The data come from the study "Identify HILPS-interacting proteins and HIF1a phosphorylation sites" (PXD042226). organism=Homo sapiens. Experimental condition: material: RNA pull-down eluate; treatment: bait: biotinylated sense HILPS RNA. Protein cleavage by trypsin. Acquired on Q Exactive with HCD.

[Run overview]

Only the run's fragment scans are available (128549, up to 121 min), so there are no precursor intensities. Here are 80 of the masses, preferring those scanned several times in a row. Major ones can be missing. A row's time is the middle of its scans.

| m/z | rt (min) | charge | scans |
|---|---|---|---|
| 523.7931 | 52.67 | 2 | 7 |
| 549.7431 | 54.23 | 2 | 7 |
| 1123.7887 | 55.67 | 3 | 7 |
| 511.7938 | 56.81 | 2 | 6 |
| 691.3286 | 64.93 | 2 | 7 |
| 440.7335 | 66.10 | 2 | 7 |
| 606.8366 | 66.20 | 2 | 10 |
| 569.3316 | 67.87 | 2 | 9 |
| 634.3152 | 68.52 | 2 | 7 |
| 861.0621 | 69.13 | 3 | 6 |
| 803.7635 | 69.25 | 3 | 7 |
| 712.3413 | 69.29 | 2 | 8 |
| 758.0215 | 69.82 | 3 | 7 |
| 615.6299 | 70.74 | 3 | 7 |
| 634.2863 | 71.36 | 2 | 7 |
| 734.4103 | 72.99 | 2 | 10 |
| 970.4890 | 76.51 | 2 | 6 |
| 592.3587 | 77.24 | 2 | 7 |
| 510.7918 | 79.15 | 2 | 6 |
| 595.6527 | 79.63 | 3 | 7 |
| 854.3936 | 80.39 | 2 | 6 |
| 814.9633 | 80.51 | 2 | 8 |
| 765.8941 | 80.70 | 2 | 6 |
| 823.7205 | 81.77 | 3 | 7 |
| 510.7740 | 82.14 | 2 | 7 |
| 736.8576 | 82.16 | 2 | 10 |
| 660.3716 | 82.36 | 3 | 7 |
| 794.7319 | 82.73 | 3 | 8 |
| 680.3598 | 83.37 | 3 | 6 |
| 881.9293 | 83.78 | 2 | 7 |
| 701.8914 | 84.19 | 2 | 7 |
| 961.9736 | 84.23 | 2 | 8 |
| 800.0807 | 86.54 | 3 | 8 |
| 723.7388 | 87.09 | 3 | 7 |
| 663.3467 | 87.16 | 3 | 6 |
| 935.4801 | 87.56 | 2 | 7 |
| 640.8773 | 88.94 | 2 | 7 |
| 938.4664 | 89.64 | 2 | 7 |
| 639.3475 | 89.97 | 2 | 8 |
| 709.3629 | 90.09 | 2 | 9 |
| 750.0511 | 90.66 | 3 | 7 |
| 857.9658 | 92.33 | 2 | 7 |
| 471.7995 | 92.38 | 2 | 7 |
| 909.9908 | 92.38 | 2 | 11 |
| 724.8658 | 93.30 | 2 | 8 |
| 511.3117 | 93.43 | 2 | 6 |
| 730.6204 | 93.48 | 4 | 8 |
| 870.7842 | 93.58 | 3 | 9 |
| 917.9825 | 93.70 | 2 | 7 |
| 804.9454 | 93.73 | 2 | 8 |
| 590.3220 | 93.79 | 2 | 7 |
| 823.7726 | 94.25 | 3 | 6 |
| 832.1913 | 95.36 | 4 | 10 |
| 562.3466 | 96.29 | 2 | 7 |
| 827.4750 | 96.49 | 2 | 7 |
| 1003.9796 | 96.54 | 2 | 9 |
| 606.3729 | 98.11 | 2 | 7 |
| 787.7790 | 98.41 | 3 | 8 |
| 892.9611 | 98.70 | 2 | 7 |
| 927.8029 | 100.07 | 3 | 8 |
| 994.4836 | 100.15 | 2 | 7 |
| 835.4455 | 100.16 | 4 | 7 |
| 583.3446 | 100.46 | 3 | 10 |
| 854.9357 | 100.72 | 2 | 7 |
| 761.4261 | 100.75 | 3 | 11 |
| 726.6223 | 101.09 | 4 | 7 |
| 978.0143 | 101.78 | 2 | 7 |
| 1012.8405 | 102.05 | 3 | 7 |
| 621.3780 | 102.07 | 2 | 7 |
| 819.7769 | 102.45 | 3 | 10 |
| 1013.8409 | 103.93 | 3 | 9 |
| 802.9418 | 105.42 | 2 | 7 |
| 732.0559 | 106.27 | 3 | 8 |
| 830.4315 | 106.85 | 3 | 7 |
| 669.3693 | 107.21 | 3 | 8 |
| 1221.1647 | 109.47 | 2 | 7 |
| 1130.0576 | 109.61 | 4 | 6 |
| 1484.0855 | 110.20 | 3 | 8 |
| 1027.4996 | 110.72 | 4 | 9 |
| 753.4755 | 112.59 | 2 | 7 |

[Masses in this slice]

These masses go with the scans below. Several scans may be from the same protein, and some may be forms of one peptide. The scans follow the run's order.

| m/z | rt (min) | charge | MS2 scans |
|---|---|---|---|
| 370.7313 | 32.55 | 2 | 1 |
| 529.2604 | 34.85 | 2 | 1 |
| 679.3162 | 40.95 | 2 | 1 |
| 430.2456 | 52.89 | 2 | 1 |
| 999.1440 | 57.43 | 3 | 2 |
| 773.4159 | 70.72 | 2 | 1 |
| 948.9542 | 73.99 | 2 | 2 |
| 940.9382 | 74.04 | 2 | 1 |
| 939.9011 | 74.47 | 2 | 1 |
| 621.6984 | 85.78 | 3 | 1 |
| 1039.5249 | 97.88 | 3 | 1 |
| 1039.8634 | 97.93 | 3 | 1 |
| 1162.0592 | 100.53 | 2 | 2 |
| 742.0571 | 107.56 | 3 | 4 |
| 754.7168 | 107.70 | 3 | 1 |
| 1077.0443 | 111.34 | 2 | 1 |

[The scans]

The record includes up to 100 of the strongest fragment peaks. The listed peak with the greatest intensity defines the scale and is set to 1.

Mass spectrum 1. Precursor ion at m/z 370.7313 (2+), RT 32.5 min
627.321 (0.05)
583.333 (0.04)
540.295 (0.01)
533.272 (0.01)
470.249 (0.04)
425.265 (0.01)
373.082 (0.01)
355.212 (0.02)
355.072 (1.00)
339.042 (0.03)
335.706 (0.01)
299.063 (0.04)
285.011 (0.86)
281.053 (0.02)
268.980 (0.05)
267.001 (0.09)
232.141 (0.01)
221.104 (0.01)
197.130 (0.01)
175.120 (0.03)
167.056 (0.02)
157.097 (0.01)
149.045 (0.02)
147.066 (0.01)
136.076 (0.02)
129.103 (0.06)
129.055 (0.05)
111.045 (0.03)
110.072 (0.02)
Interpretation: unidentified

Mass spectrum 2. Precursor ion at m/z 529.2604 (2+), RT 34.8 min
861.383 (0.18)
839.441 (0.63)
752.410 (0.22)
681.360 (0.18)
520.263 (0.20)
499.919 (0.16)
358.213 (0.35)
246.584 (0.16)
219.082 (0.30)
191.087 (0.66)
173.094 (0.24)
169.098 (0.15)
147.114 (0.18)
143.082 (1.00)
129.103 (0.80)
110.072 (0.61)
Interpretation: SMSASVHPNK, probability 99%
Ions assigned:
ion	m/z
imm. H	110.072
y1-H2O	129.103
y1	147.114
a2	191.087
b2	219.082
y3	358.213
precursor-H2O(2+)	520.263
y6	681.360
y7	752.410
y8	839.441

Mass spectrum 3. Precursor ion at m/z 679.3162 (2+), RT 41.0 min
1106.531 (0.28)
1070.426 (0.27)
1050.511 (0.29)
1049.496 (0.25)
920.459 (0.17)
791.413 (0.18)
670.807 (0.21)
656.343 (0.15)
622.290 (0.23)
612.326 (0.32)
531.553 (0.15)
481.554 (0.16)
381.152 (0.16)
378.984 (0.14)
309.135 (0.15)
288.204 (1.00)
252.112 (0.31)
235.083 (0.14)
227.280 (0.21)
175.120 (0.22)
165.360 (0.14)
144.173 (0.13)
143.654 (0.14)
Interpretation: NHE[Carbamidomethyl]EEMKDLR, probability 45% / NHEE[Carbamidomethyl]EMKDLR, probability 15% / NH[Carbamidomethyl]EEEMKDLR, probability 5%
Positional isomers that this scan does not fully resolve.
Ions assigned, taking the likeliest candidate:
ion	m/z
y1	175.120
b2-NH3	235.083
b2	252.112
y2	288.204
y9(2+)	622.290
precursor-NH3(2+)	670.807
y6	791.413
y7	920.459
b8	1070.426
y8	1106.531

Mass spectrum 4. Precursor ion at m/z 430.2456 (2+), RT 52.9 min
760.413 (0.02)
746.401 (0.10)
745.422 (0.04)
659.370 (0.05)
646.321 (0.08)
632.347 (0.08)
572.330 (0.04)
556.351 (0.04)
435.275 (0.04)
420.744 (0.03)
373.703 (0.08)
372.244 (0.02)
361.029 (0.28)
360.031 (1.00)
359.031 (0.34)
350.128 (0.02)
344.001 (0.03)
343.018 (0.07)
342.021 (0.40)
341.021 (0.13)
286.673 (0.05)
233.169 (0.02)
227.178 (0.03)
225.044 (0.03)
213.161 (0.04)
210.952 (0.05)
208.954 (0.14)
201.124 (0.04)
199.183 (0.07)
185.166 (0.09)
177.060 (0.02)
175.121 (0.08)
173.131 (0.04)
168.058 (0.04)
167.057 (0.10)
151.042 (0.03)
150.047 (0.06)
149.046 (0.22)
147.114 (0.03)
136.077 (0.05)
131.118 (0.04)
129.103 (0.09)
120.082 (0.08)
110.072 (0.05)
Interpretation: LSSHFIR, probability 98%
Ions assigned:
ion	m/z
imm. H	110.072
imm. F	120.082
a2	173.131
y1	175.121
b2	201.124
y4(2+)	286.673
y6(2+)	373.703
y3	435.275
y4	572.330
y5	659.370
y6	746.401

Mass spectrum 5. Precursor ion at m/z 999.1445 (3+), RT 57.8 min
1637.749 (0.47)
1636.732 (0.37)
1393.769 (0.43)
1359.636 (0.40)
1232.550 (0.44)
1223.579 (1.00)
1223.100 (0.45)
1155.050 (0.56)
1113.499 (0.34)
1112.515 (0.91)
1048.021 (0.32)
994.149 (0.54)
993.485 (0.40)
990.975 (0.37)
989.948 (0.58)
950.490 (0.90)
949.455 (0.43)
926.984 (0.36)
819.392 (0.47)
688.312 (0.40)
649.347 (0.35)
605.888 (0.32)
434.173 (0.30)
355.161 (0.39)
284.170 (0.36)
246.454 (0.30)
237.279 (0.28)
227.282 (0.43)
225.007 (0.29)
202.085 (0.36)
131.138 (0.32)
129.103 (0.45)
Interpretation: NSSYVHGGVDASGKPQEAVYGQN[Deamidated]DIHHK, probability 75% / NSSYVHGGVDASGKPQEAVYGQ[Deamidated]NDIHHK, probability 15%
Positional isomers that this scan does not fully resolve.
Ions assigned, taking the likeliest candidate:
ion	m/z
y1-H2O	129.103
b2	202.085
y2	284.170
b4-H2O	434.173
y5	649.347
b6	688.312
y8	949.455
precursor-NH3(3+)	993.485
y19(2+)	1048.021
y9	1112.515
y23(2+)	1223.100
b14	1359.636

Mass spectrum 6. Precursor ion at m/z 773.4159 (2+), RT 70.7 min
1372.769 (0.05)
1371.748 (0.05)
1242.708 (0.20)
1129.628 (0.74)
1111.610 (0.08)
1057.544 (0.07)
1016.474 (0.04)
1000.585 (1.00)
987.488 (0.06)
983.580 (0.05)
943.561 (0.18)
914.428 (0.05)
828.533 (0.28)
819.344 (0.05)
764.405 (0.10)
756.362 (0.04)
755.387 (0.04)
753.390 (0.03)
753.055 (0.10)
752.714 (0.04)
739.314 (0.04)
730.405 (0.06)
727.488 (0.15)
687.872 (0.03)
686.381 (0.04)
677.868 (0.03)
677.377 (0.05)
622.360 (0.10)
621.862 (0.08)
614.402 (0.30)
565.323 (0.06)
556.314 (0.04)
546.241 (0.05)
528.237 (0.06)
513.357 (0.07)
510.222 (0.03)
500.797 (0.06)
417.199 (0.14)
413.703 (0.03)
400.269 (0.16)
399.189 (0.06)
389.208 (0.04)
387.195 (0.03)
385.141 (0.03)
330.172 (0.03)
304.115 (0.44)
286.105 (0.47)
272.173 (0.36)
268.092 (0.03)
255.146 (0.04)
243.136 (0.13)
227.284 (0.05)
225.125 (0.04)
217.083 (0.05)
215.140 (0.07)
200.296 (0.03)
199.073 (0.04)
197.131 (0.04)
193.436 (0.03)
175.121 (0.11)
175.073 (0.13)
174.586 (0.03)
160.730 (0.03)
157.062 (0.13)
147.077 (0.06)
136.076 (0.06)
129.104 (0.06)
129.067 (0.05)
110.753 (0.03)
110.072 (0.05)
Interpretation: SSELEGDTITLKPR, probability 99%
Ions assigned:
ion	m/z
a2	147.077
b2-H2O	157.062
b2	175.073
y1	175.121
internal-TI-H2O	197.131
internal-SE-H2O	199.073
internal-TI	215.140
internal-SE	217.083
internal-EL-H2O	225.125
internal-EL	243.136
y2-NH3	255.146
y2	272.173
b3-H2O	286.105
b3	304.115
a4	389.208
b4-H2O	399.189
y3	400.269
b4	417.199
y9(2+)	500.797
y4	513.357
b5-H2O	528.237
b5	546.241
y10-H2O(2+)	556.314
y10(2+)	565.323
y5	614.402
y11(2+)	621.862
y11(2+) iso1	622.360
y12-H2O(2+)	677.377
y12-NH3(2+)	677.868
y12(2+)	686.381
y6	727.488
precursor-H2O(2+)	764.405
b8	819.344
y7	828.533
b9-H2O	914.428
y8	943.561
y9	1000.585
y10-H2O	1111.610
y10	1129.628
y11	1242.708
y12	1371.748

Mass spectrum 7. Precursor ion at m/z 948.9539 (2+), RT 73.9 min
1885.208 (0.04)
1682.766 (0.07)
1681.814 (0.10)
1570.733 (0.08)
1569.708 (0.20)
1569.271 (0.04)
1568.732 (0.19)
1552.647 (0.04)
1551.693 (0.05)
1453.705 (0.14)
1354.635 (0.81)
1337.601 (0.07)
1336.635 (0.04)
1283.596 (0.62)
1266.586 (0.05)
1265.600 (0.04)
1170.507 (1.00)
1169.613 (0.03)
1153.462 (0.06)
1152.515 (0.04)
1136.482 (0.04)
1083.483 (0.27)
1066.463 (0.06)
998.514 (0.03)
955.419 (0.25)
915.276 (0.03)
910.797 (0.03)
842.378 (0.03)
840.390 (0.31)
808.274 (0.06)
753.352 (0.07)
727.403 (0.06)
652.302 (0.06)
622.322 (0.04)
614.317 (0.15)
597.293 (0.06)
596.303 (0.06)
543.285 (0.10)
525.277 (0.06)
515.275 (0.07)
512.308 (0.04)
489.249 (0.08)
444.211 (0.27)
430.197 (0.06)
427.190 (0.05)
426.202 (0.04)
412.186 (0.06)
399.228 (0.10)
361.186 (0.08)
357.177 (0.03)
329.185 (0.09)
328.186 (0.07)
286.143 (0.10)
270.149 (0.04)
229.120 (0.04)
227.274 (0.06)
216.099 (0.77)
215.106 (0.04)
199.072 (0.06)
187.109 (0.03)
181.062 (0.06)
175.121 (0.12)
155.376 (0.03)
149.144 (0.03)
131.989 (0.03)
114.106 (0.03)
Interpretation: SQIDVALSQDSTYQGER, probability 99%
Ions assigned:
ion	m/z
y1	175.121
internal-DV-CO	187.109
b2-NH3	199.072
internal-DV	215.106
b2	216.099
internal-ID	229.120
internal-DVA	286.143
internal-IDV	328.186
b3	329.185
internal-QID	357.177
y3	361.186
internal-IDVA	399.228
b4-H2O	426.202
b4-NH3	427.190
b4	444.211
y4	489.249
b5-H2O	525.277
b5	543.285
b6-H2O	596.303
b6-NH3	597.293
b6	614.317
b7	727.403
y6	753.352
y7	840.390
y8	955.419
y9-NH3	1066.463
y9	1083.483
y10	1170.507
y11	1283.596
y12-H2O	1336.635
y12-NH3	1337.601
y12	1354.635
y13	1453.705
y14-NH3	1551.693
y14	1568.732
y15	1681.814

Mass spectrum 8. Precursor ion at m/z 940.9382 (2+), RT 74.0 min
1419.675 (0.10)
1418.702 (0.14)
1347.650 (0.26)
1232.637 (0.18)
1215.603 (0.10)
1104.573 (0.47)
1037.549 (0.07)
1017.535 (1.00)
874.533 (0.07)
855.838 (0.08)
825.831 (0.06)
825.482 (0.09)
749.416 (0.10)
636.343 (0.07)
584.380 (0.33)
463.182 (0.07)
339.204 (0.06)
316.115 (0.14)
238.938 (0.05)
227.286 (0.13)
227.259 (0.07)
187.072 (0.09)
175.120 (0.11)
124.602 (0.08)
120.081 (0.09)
Interpretation: ADEFADQSPGNLSSSSLR, probability 99%
Ions assigned:
ion	m/z
imm. F	120.081
y1	175.120
b2	187.072
b3	316.115
b4	463.182
y6	636.343
y7	749.416
y10	1017.535
y11	1104.573
y12-NH3	1215.603
y12	1232.637
y13	1347.650
y14	1418.702

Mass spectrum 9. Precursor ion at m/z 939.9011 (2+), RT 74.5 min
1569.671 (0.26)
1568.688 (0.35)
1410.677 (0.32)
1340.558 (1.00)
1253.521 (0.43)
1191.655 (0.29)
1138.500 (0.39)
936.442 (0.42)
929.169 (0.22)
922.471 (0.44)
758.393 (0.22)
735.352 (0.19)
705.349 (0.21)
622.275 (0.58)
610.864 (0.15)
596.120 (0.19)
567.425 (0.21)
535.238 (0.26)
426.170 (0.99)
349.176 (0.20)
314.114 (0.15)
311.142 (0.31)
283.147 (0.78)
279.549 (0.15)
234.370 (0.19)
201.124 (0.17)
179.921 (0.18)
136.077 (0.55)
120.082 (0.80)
Interpretation: FYDLSDSDSNLSGEDSK, probability 99%
Ions assigned:
ion	m/z
imm. F	120.082
imm. Y	136.077
internal-LS	201.124
a2	283.147
b2	311.142
y3	349.176
b3	426.170
y5	535.238
y6	622.275
y7	735.352
y9	936.442
y11	1138.500
y12	1253.521
y13	1340.558
y15	1568.688

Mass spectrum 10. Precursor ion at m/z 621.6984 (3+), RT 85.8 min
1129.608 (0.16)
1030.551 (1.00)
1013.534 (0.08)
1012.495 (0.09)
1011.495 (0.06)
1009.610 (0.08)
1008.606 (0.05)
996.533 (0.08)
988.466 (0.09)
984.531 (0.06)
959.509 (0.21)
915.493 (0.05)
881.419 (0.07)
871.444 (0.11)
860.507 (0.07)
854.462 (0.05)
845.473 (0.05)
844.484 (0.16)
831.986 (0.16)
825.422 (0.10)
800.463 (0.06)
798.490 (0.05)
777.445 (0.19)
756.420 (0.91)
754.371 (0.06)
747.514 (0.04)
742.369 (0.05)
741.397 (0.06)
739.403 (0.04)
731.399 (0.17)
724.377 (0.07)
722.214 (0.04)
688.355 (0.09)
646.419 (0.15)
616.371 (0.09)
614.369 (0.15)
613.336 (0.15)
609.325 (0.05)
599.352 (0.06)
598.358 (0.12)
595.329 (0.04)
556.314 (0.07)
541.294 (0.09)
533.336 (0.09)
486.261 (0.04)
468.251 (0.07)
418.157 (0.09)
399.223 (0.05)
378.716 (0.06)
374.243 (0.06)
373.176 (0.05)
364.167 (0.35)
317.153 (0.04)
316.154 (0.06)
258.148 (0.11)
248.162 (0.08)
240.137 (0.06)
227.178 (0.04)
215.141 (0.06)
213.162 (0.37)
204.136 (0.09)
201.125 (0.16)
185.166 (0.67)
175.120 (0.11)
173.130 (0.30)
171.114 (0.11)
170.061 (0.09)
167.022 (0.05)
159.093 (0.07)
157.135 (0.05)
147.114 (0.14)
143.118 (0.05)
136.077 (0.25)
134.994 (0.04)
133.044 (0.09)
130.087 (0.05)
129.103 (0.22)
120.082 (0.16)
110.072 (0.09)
Interpretation: TVLQ[Deamidated]RPLSLIQGPPGTGK, probability 85%
Ions assigned:
ion	m/z
y1-H2O	129.103
y1-NH3	130.087
y1	147.114
a2	173.130
b2	201.125
y2	204.136
y6	556.314
y7-H2O	595.329
b5	599.352
y7	613.336
y8	741.397
y16(2+)	831.986
b9	1009.610

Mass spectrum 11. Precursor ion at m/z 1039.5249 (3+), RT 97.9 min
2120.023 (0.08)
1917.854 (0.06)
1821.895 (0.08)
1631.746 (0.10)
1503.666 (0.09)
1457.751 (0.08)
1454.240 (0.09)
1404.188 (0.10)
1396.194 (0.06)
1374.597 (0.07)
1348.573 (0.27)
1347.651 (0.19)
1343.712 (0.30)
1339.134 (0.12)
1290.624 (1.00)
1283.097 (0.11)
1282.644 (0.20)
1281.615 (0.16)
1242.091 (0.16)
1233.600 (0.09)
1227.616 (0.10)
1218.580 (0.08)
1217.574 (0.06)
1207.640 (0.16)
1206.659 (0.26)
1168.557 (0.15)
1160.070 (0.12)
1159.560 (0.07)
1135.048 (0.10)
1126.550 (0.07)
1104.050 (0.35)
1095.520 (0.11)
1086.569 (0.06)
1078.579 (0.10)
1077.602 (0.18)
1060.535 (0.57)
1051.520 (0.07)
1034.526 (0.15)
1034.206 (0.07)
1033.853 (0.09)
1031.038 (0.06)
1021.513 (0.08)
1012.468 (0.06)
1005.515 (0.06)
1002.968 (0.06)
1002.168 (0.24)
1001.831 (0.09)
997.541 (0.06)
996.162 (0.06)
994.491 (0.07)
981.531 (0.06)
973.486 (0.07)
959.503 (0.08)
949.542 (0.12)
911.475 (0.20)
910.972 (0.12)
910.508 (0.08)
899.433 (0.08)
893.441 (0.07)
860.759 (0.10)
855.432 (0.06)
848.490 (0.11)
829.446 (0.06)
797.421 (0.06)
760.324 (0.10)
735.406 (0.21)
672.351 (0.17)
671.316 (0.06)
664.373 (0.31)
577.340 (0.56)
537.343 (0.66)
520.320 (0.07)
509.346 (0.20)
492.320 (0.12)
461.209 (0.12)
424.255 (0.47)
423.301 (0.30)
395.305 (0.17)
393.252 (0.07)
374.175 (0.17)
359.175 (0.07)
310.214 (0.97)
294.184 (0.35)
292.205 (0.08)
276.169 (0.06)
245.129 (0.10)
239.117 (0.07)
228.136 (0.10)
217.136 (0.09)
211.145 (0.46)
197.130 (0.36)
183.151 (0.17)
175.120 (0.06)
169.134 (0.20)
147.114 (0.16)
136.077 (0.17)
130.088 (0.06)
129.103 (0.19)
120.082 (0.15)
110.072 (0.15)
Interpretation: IPVLNPFESPSDYSNLHEQTLASPSVFK, probability 99%
Ions assigned:
ion	m/z
imm. H	110.072
imm. F	120.082
y1-H2O	129.103
y1-NH3	130.088
imm. Y	136.077
y1	147.114
a2	183.151
y3(2+)	197.130
b2	211.145
internal-PF-CO	217.136
internal-LN	228.136
internal-PF	245.129
b3-H2O	292.205
y2	294.184
b3	310.214
internal-NPF	359.175
internal-PFE	374.175
y3	393.252
a4	395.305
b4	423.301
internal-PVLN	424.255
internal-PFES	461.209
a5	509.346
b5-NH3	520.320
b5	537.343
y5	577.340
y6	664.373
y12(2+)	672.351
y7	735.406
y15(2+)	829.446
y8	848.490
b8	910.508
y16(2+)	910.972
y16(2+) iso1	911.475
y9	949.542
b9	997.541
y27(3+)	1001.831
y27(3+) iso1	1002.168
precursor-NH3(3+)	1033.853
y19-H2O(2+)	1051.520
y19(2+)	1060.535
y10	1077.602
y20-NH3(2+)	1095.520
y20(2+)	1104.050
b20-NH3(2+)	1126.550
b20(2+)	1135.048
y21-H2O(2+)	1159.560
y21-H2O(2+) iso1	1160.070
y21(2+)	1168.557
y11	1206.659
b22-NH3(2+)	1218.580
y22-NH3(2+)	1233.600
y22(2+)	1242.091
y23-H2O(2+)	1281.615
y23(2+)	1290.624
y24-NH3(2+)	1339.134
y12	1343.712
y24(2+)	1347.651
y25(2+)	1404.188
y19	2120.023

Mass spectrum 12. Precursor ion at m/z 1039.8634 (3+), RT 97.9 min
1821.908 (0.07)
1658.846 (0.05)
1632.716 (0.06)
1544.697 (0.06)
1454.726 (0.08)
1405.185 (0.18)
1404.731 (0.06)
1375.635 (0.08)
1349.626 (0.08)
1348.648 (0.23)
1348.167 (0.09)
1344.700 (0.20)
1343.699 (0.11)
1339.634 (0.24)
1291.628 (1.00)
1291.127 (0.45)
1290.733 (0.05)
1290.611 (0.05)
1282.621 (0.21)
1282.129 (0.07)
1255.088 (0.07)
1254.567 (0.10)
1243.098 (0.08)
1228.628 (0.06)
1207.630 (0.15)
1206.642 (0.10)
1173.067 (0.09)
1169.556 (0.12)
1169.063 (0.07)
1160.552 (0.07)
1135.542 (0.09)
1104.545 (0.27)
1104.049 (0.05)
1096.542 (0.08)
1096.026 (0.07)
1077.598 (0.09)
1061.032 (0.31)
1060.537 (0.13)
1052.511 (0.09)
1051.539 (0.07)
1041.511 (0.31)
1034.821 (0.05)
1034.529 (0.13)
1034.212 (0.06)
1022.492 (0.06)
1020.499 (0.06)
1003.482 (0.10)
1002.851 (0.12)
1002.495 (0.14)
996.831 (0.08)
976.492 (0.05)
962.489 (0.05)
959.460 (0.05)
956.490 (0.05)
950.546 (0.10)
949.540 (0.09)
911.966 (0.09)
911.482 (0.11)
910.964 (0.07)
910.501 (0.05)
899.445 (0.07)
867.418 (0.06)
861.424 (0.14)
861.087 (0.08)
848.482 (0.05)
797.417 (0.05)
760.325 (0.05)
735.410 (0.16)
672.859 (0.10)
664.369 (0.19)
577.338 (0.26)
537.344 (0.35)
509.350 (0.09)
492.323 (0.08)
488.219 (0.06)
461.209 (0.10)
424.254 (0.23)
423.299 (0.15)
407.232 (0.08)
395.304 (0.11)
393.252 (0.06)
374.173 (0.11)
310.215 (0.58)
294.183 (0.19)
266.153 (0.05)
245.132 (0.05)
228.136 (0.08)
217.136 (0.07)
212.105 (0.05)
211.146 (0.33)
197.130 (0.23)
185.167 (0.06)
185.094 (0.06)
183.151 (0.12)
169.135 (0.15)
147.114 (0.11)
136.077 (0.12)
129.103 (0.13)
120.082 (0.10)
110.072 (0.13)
Interpretation: IPVLNPFESPSDYSN[Deamidated]LHEQTLASPSVFK, probability 40% / IPVLNPFESPSDYSNLHEQ[Deamidated]TLASPSVFK, probability 40%
Positional isomers that this scan does not fully resolve.
Ions assigned, taking the likeliest candidate:
ion	m/z
imm. H	110.072
imm. F	120.082
y1-H2O	129.103
imm. Y	136.077
y1	147.114
a2	183.151
internal-SP	185.094
y3(2+)	197.130
b2	211.146
internal-NP	212.105
internal-PF-CO	217.136
internal-LN	228.136
internal-PF	245.132
y2	294.183
b3	310.215
internal-PFE	374.173
y3	393.252
a4	395.304
b4	423.299
internal-PFES	461.209
internal-NPFE	488.219
a5	509.350
b5	537.344
y5	577.338
y6	664.369
y7	735.410
y8	848.482
b8	910.501
y9	949.540
y9 iso1	950.546
y18-H2O(2+)	1003.482
y19-NH3(2+)	1052.511
y19(2+)	1061.032
y10	1077.598
y20-NH3(2+)	1096.026
y20(2+)	1104.545
b20(2+)	1135.542
y21-NH3(2+)	1160.552
y21(2+)	1169.063
y21(2+) iso1	1169.556
y11	1206.642
y23-H2O(2+)	1282.129
y23(2+)	1291.127
y23(2+) iso1	1291.628
y24-NH3(2+)	1339.634
y12	1343.699
y15	1658.846
y16	1821.908

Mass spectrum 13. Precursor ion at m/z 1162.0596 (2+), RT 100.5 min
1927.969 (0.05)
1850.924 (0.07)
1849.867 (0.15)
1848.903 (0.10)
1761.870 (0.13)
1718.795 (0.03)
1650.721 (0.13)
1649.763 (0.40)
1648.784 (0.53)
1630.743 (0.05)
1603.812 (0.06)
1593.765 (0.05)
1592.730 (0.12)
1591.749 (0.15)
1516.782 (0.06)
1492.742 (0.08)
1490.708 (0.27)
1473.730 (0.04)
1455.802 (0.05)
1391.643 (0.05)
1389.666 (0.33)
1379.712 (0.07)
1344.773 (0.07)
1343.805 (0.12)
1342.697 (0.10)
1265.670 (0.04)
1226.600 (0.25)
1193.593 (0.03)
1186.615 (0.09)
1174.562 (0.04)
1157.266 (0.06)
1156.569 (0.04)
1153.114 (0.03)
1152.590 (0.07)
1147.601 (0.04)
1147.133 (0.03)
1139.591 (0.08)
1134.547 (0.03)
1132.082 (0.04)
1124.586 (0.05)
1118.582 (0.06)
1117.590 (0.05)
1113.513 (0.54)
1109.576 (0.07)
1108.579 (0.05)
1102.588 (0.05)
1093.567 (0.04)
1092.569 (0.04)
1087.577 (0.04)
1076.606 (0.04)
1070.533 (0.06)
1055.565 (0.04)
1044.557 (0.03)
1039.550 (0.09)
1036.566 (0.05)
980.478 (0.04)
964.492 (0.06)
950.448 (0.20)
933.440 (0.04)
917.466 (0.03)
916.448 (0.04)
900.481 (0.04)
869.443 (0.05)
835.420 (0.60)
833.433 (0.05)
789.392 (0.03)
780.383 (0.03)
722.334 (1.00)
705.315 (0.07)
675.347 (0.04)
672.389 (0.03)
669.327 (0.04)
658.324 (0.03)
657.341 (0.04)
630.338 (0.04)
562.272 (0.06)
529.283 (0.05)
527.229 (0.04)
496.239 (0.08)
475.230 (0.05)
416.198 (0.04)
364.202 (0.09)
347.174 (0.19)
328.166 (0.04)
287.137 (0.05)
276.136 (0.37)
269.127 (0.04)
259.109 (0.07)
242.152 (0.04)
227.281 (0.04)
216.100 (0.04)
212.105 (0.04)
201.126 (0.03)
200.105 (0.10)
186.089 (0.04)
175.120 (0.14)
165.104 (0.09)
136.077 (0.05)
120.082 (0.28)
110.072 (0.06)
Interpretation: unknown

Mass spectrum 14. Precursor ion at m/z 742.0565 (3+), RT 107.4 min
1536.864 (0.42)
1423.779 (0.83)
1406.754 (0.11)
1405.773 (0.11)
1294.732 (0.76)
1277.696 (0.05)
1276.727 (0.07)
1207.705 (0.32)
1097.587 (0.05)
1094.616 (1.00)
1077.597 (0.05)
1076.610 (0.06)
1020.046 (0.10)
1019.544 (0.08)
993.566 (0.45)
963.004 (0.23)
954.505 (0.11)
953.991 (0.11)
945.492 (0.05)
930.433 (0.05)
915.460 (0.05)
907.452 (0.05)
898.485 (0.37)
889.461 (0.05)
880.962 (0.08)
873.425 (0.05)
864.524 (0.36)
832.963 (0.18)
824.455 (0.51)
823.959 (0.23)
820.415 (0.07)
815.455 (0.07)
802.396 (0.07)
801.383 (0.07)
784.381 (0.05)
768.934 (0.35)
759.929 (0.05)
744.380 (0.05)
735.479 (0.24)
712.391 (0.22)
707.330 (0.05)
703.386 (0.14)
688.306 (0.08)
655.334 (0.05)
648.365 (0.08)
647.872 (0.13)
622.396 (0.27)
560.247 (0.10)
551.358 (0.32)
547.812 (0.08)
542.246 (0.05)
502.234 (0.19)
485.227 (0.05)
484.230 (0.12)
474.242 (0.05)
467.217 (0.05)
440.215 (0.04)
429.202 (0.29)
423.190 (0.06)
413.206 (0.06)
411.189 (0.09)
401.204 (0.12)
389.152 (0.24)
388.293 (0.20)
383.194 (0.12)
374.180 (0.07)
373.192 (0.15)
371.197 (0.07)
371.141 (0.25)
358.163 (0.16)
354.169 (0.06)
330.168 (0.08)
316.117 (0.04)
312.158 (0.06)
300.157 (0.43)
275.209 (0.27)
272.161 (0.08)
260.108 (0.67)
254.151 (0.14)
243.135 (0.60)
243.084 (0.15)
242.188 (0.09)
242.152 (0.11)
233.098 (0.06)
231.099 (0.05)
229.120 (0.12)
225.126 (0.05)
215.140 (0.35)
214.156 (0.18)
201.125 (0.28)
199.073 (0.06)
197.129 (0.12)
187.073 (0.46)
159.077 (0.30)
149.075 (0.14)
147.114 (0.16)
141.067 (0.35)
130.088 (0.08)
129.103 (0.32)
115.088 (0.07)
Interpretation: ADLEMQIESLTEELAYLKK, probability 99%
Ions assigned:
ion	m/z
y1-H2O	129.103
y1-NH3	130.088
y1	147.114
a2	159.077
b2	187.073
internal-LT-H2O	197.129
internal-SL	201.125
internal-QI-CO	214.156
internal-LT	215.140
internal-LE-H2O	225.126
internal-DL	229.120
internal-TE	231.099
internal-QI	242.152
internal-LK	242.188
internal-LE	243.135
internal-MQ	260.108
a3	272.161
y2	275.209
b3	300.157
internal-IES-H2O	312.158
internal-IES	330.168
internal-DLE	358.163
internal-EMQ-H2O	371.141
internal-QIE	371.197
internal-MQI	373.192
internal-LEM	374.180
y3	388.293
internal-EMQ	389.152
a4	401.204
b4-H2O	411.189
b4	429.202
internal-LEMQ	502.234
y9(2+)	547.812
y4	551.358
b5	560.247
y5	622.396
y11(2+)	647.872
b6	688.306
y12-H2O(2+)	703.386
y12(2+)	712.391
y6	735.479
y13-H2O(2+)	759.929
y13(2+)	768.934
b7	801.383
y14-H2O(2+)	823.959
y14-NH3(2+)	824.455
y14(2+)	832.963
y7	864.524
y15(2+)	898.485
b8	930.433
y16(2+)	963.004
y8	993.566
y17(2+)	1019.544
y17(2+) iso1	1020.046
y9-H2O	1076.610
y9-NH3	1077.597
y9	1094.616
y10	1207.705
y11-H2O	1276.727
y11-NH3	1277.696
y11	1294.732
y12-H2O	1405.773
y12-NH3	1406.754
y12	1423.779
y13	1536.864

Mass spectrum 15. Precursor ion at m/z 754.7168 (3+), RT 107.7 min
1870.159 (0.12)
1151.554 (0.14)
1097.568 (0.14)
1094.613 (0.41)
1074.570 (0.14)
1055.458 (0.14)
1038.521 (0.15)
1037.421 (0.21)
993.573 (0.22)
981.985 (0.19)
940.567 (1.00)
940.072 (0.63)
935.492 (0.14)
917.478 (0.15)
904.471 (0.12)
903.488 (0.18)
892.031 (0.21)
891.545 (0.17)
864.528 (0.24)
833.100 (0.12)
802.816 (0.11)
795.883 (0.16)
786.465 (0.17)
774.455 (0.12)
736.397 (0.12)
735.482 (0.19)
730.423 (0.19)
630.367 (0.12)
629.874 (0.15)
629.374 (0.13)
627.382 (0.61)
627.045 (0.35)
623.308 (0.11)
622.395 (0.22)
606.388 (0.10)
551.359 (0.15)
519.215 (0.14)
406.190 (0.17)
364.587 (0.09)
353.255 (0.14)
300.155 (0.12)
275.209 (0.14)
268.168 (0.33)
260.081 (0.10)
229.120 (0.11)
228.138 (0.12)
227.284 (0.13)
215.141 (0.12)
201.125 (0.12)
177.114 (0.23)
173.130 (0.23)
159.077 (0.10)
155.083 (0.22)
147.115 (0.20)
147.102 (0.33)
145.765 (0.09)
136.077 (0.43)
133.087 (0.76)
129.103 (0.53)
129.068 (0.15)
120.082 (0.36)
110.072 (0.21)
Compared with scan 14, the neutral mass is about 37.98 Da heavier. Shared peaks include scan 14's y1, y2, y4, y5, y6, y7, y8 and y9. Shifted by that mass, divided by the ion's charge: scan 14's y15(2+) to 917.478, y16(2+) to 981.985, y17(2+) to 1038.521.
Interpretation: ADLEM[Oxidation]QIESLTEELAYLKK with a sodium ion in place of a proton (+21.982 Da); the site is not settled, probability 90%
Ions assigned:
ion	m/z
y1-H2O	129.103
imm. Y	136.077
y1	147.115
a2	159.077
y2	275.209
b3	300.155
y4	551.359
y5	622.395
y6	735.482
y7	864.528
y15(2+)	917.478
y16(2+)	981.985
y8	993.573
b9-H2O	1037.421
y17(2+)	1038.521
b9	1055.458
y9	1094.613

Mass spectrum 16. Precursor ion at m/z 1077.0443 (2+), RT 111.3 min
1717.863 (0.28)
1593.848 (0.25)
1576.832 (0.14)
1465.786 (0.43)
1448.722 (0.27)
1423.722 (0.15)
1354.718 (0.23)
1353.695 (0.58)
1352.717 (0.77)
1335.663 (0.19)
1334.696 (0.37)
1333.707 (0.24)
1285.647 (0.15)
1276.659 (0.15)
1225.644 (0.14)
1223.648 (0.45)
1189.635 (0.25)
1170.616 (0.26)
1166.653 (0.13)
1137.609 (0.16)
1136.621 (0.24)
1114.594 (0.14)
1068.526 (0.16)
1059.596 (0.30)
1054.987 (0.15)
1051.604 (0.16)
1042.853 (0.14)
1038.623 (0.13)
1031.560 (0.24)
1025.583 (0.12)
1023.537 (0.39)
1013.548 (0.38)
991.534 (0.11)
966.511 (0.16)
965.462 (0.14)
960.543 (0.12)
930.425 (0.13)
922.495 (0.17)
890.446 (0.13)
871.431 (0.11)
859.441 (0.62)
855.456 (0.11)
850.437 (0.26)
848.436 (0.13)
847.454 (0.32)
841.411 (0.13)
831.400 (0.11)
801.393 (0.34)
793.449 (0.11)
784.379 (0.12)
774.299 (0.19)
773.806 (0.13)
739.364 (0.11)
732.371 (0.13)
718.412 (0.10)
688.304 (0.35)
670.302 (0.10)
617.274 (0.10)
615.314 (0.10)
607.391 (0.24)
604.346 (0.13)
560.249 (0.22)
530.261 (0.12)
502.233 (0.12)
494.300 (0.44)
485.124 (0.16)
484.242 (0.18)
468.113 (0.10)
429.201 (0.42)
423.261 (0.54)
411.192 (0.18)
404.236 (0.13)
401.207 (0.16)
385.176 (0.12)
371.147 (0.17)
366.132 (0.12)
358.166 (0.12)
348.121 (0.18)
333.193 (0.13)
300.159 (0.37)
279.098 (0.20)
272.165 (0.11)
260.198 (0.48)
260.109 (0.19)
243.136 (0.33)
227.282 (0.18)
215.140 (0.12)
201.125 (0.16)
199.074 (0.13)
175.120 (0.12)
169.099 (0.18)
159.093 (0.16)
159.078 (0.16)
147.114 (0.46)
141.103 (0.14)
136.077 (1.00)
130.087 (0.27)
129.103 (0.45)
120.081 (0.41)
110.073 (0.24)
Compared with scan 14, this peptide measures about 71.07 Da lighter. Recurring here: that scan's b3, b4, b5, b6, b7, b8 and y1. Shifted by that mass: scan 14's y7 to 793.449 (y6 here), y8 to 922.495 (y7 here), y9 to 1023.537 (y8 here), y10 to 1136.621 (y9 here), y11 to 1223.648 (y10 here).
Interpretation: ADLEMQIESLTEE[Carbamidomethyl]LAYLK, probability 75% / ADLEMQIESLTE[Carbamidomethyl]ELAYLK, probability 10%
Positional isomers that this scan does not fully resolve.
Ions assigned, taking the likeliest candidate:
ion	m/z
y1-H2O	129.103
y1-NH3	130.087
imm. Y	136.077
y1	147.114
a2	159.078
internal-SL	201.125
internal-LT	215.140
internal-LE	243.136
internal-MQ	260.109
y2	260.198
a3	272.165
b3	300.159
a4	401.207
b4-H2O	411.192
y3	423.261
b4	429.201
y4	494.300
internal-LEMQ	502.233
b5	560.249
y5	607.391
b6-H2O	670.302
b6	688.304
y6	793.449
b7	801.393
y7	922.495
b8	930.425
y8	1023.537
precursor-NH3(2+)	1068.526
y9	1136.621
y10	1223.648
y11-H2O	1334.696
y11-NH3	1335.663
y11	1352.717
y12	1465.786
y13-NH3	1576.832
y13	1593.848

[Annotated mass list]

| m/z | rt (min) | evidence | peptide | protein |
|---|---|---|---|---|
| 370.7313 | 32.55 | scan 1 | unassigned | - |
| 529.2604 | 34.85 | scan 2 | SMSASVHPNK | MARK2 |
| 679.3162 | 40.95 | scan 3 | NHE[Carbamidomethyl]EEMKDLR (only a guess) | KRT10 (or a close relative), a contaminant, if the peptide is right |
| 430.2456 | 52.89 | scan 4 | LSSHFIR | ZNF771 |
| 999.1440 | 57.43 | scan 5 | NSSYVHGGVDASGKPQEAVYGQN[Deamidated]DIHHK (site uncertain) | G3BP2 |
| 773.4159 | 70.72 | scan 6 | SSELEGDTITLKPR | MARK2 |
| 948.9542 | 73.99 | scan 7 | SQIDVALSQDSTYQGER | UPF1 |
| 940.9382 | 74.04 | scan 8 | ADEFADQSPGNLSSSSLR | BORA |
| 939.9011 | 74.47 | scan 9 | FYDLSDSDSNLSGEDSK | ESF1 |
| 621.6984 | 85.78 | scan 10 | TVLQ[Deamidated]RPLSLIQGPPGTGK | UPF1 |
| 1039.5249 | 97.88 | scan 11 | IPVLNPFESPSDYSNLHEQTLASPSVFK | BORA |
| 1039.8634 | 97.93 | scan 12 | IPVLNPFESPSDYSN[Deamidated]LHEQTLASPSVFK (site uncertain) | BORA |
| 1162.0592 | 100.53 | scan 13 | unassigned | - |
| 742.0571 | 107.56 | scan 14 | ADLEMQIESLTEELAYLKK | KRT10 (or a close relative), a contaminant |
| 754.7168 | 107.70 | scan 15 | ADLEM[Oxidation]QIESLTEELAYLKK with a sodium ion in place of a proton (+21.982 Da) (unlocalised) | KRT10 (or a close relative), a contaminant |
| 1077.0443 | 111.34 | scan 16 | ADLEMQIESLTEE[Carbamidomethyl]LAYLK (site uncertain) | KRT10 (or a close relative), a contaminant |

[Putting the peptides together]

- Scans 2 and 6: 2 peptides of Serine/threonine-protein kinase MARK2 (MARK2, Q7KZI7). These scans cover residues 365-378 and 533-542 of its 788 residues.
- Scans 7 and 10: 2 peptides of Regulator of nonsense transcripts 1 (UPF1, Q92900). These scans cover residues 492-509 and 1100-1116 of its 1129 residues.
- Scans 8, 11 and 12: 2 peptides of Protein aurora borealis (BORA, Q6PGQ7). These scans cover residues 19-46 and 176-193 of its 559 residues.
- Scans 14, 15 and 16: 2 peptides of Keratin, type I cytoskeletal 10 (KRT10, P13645), a common contaminant. These scans cover residues 267-285 of its 584 residues. Scan 3 may belong here too.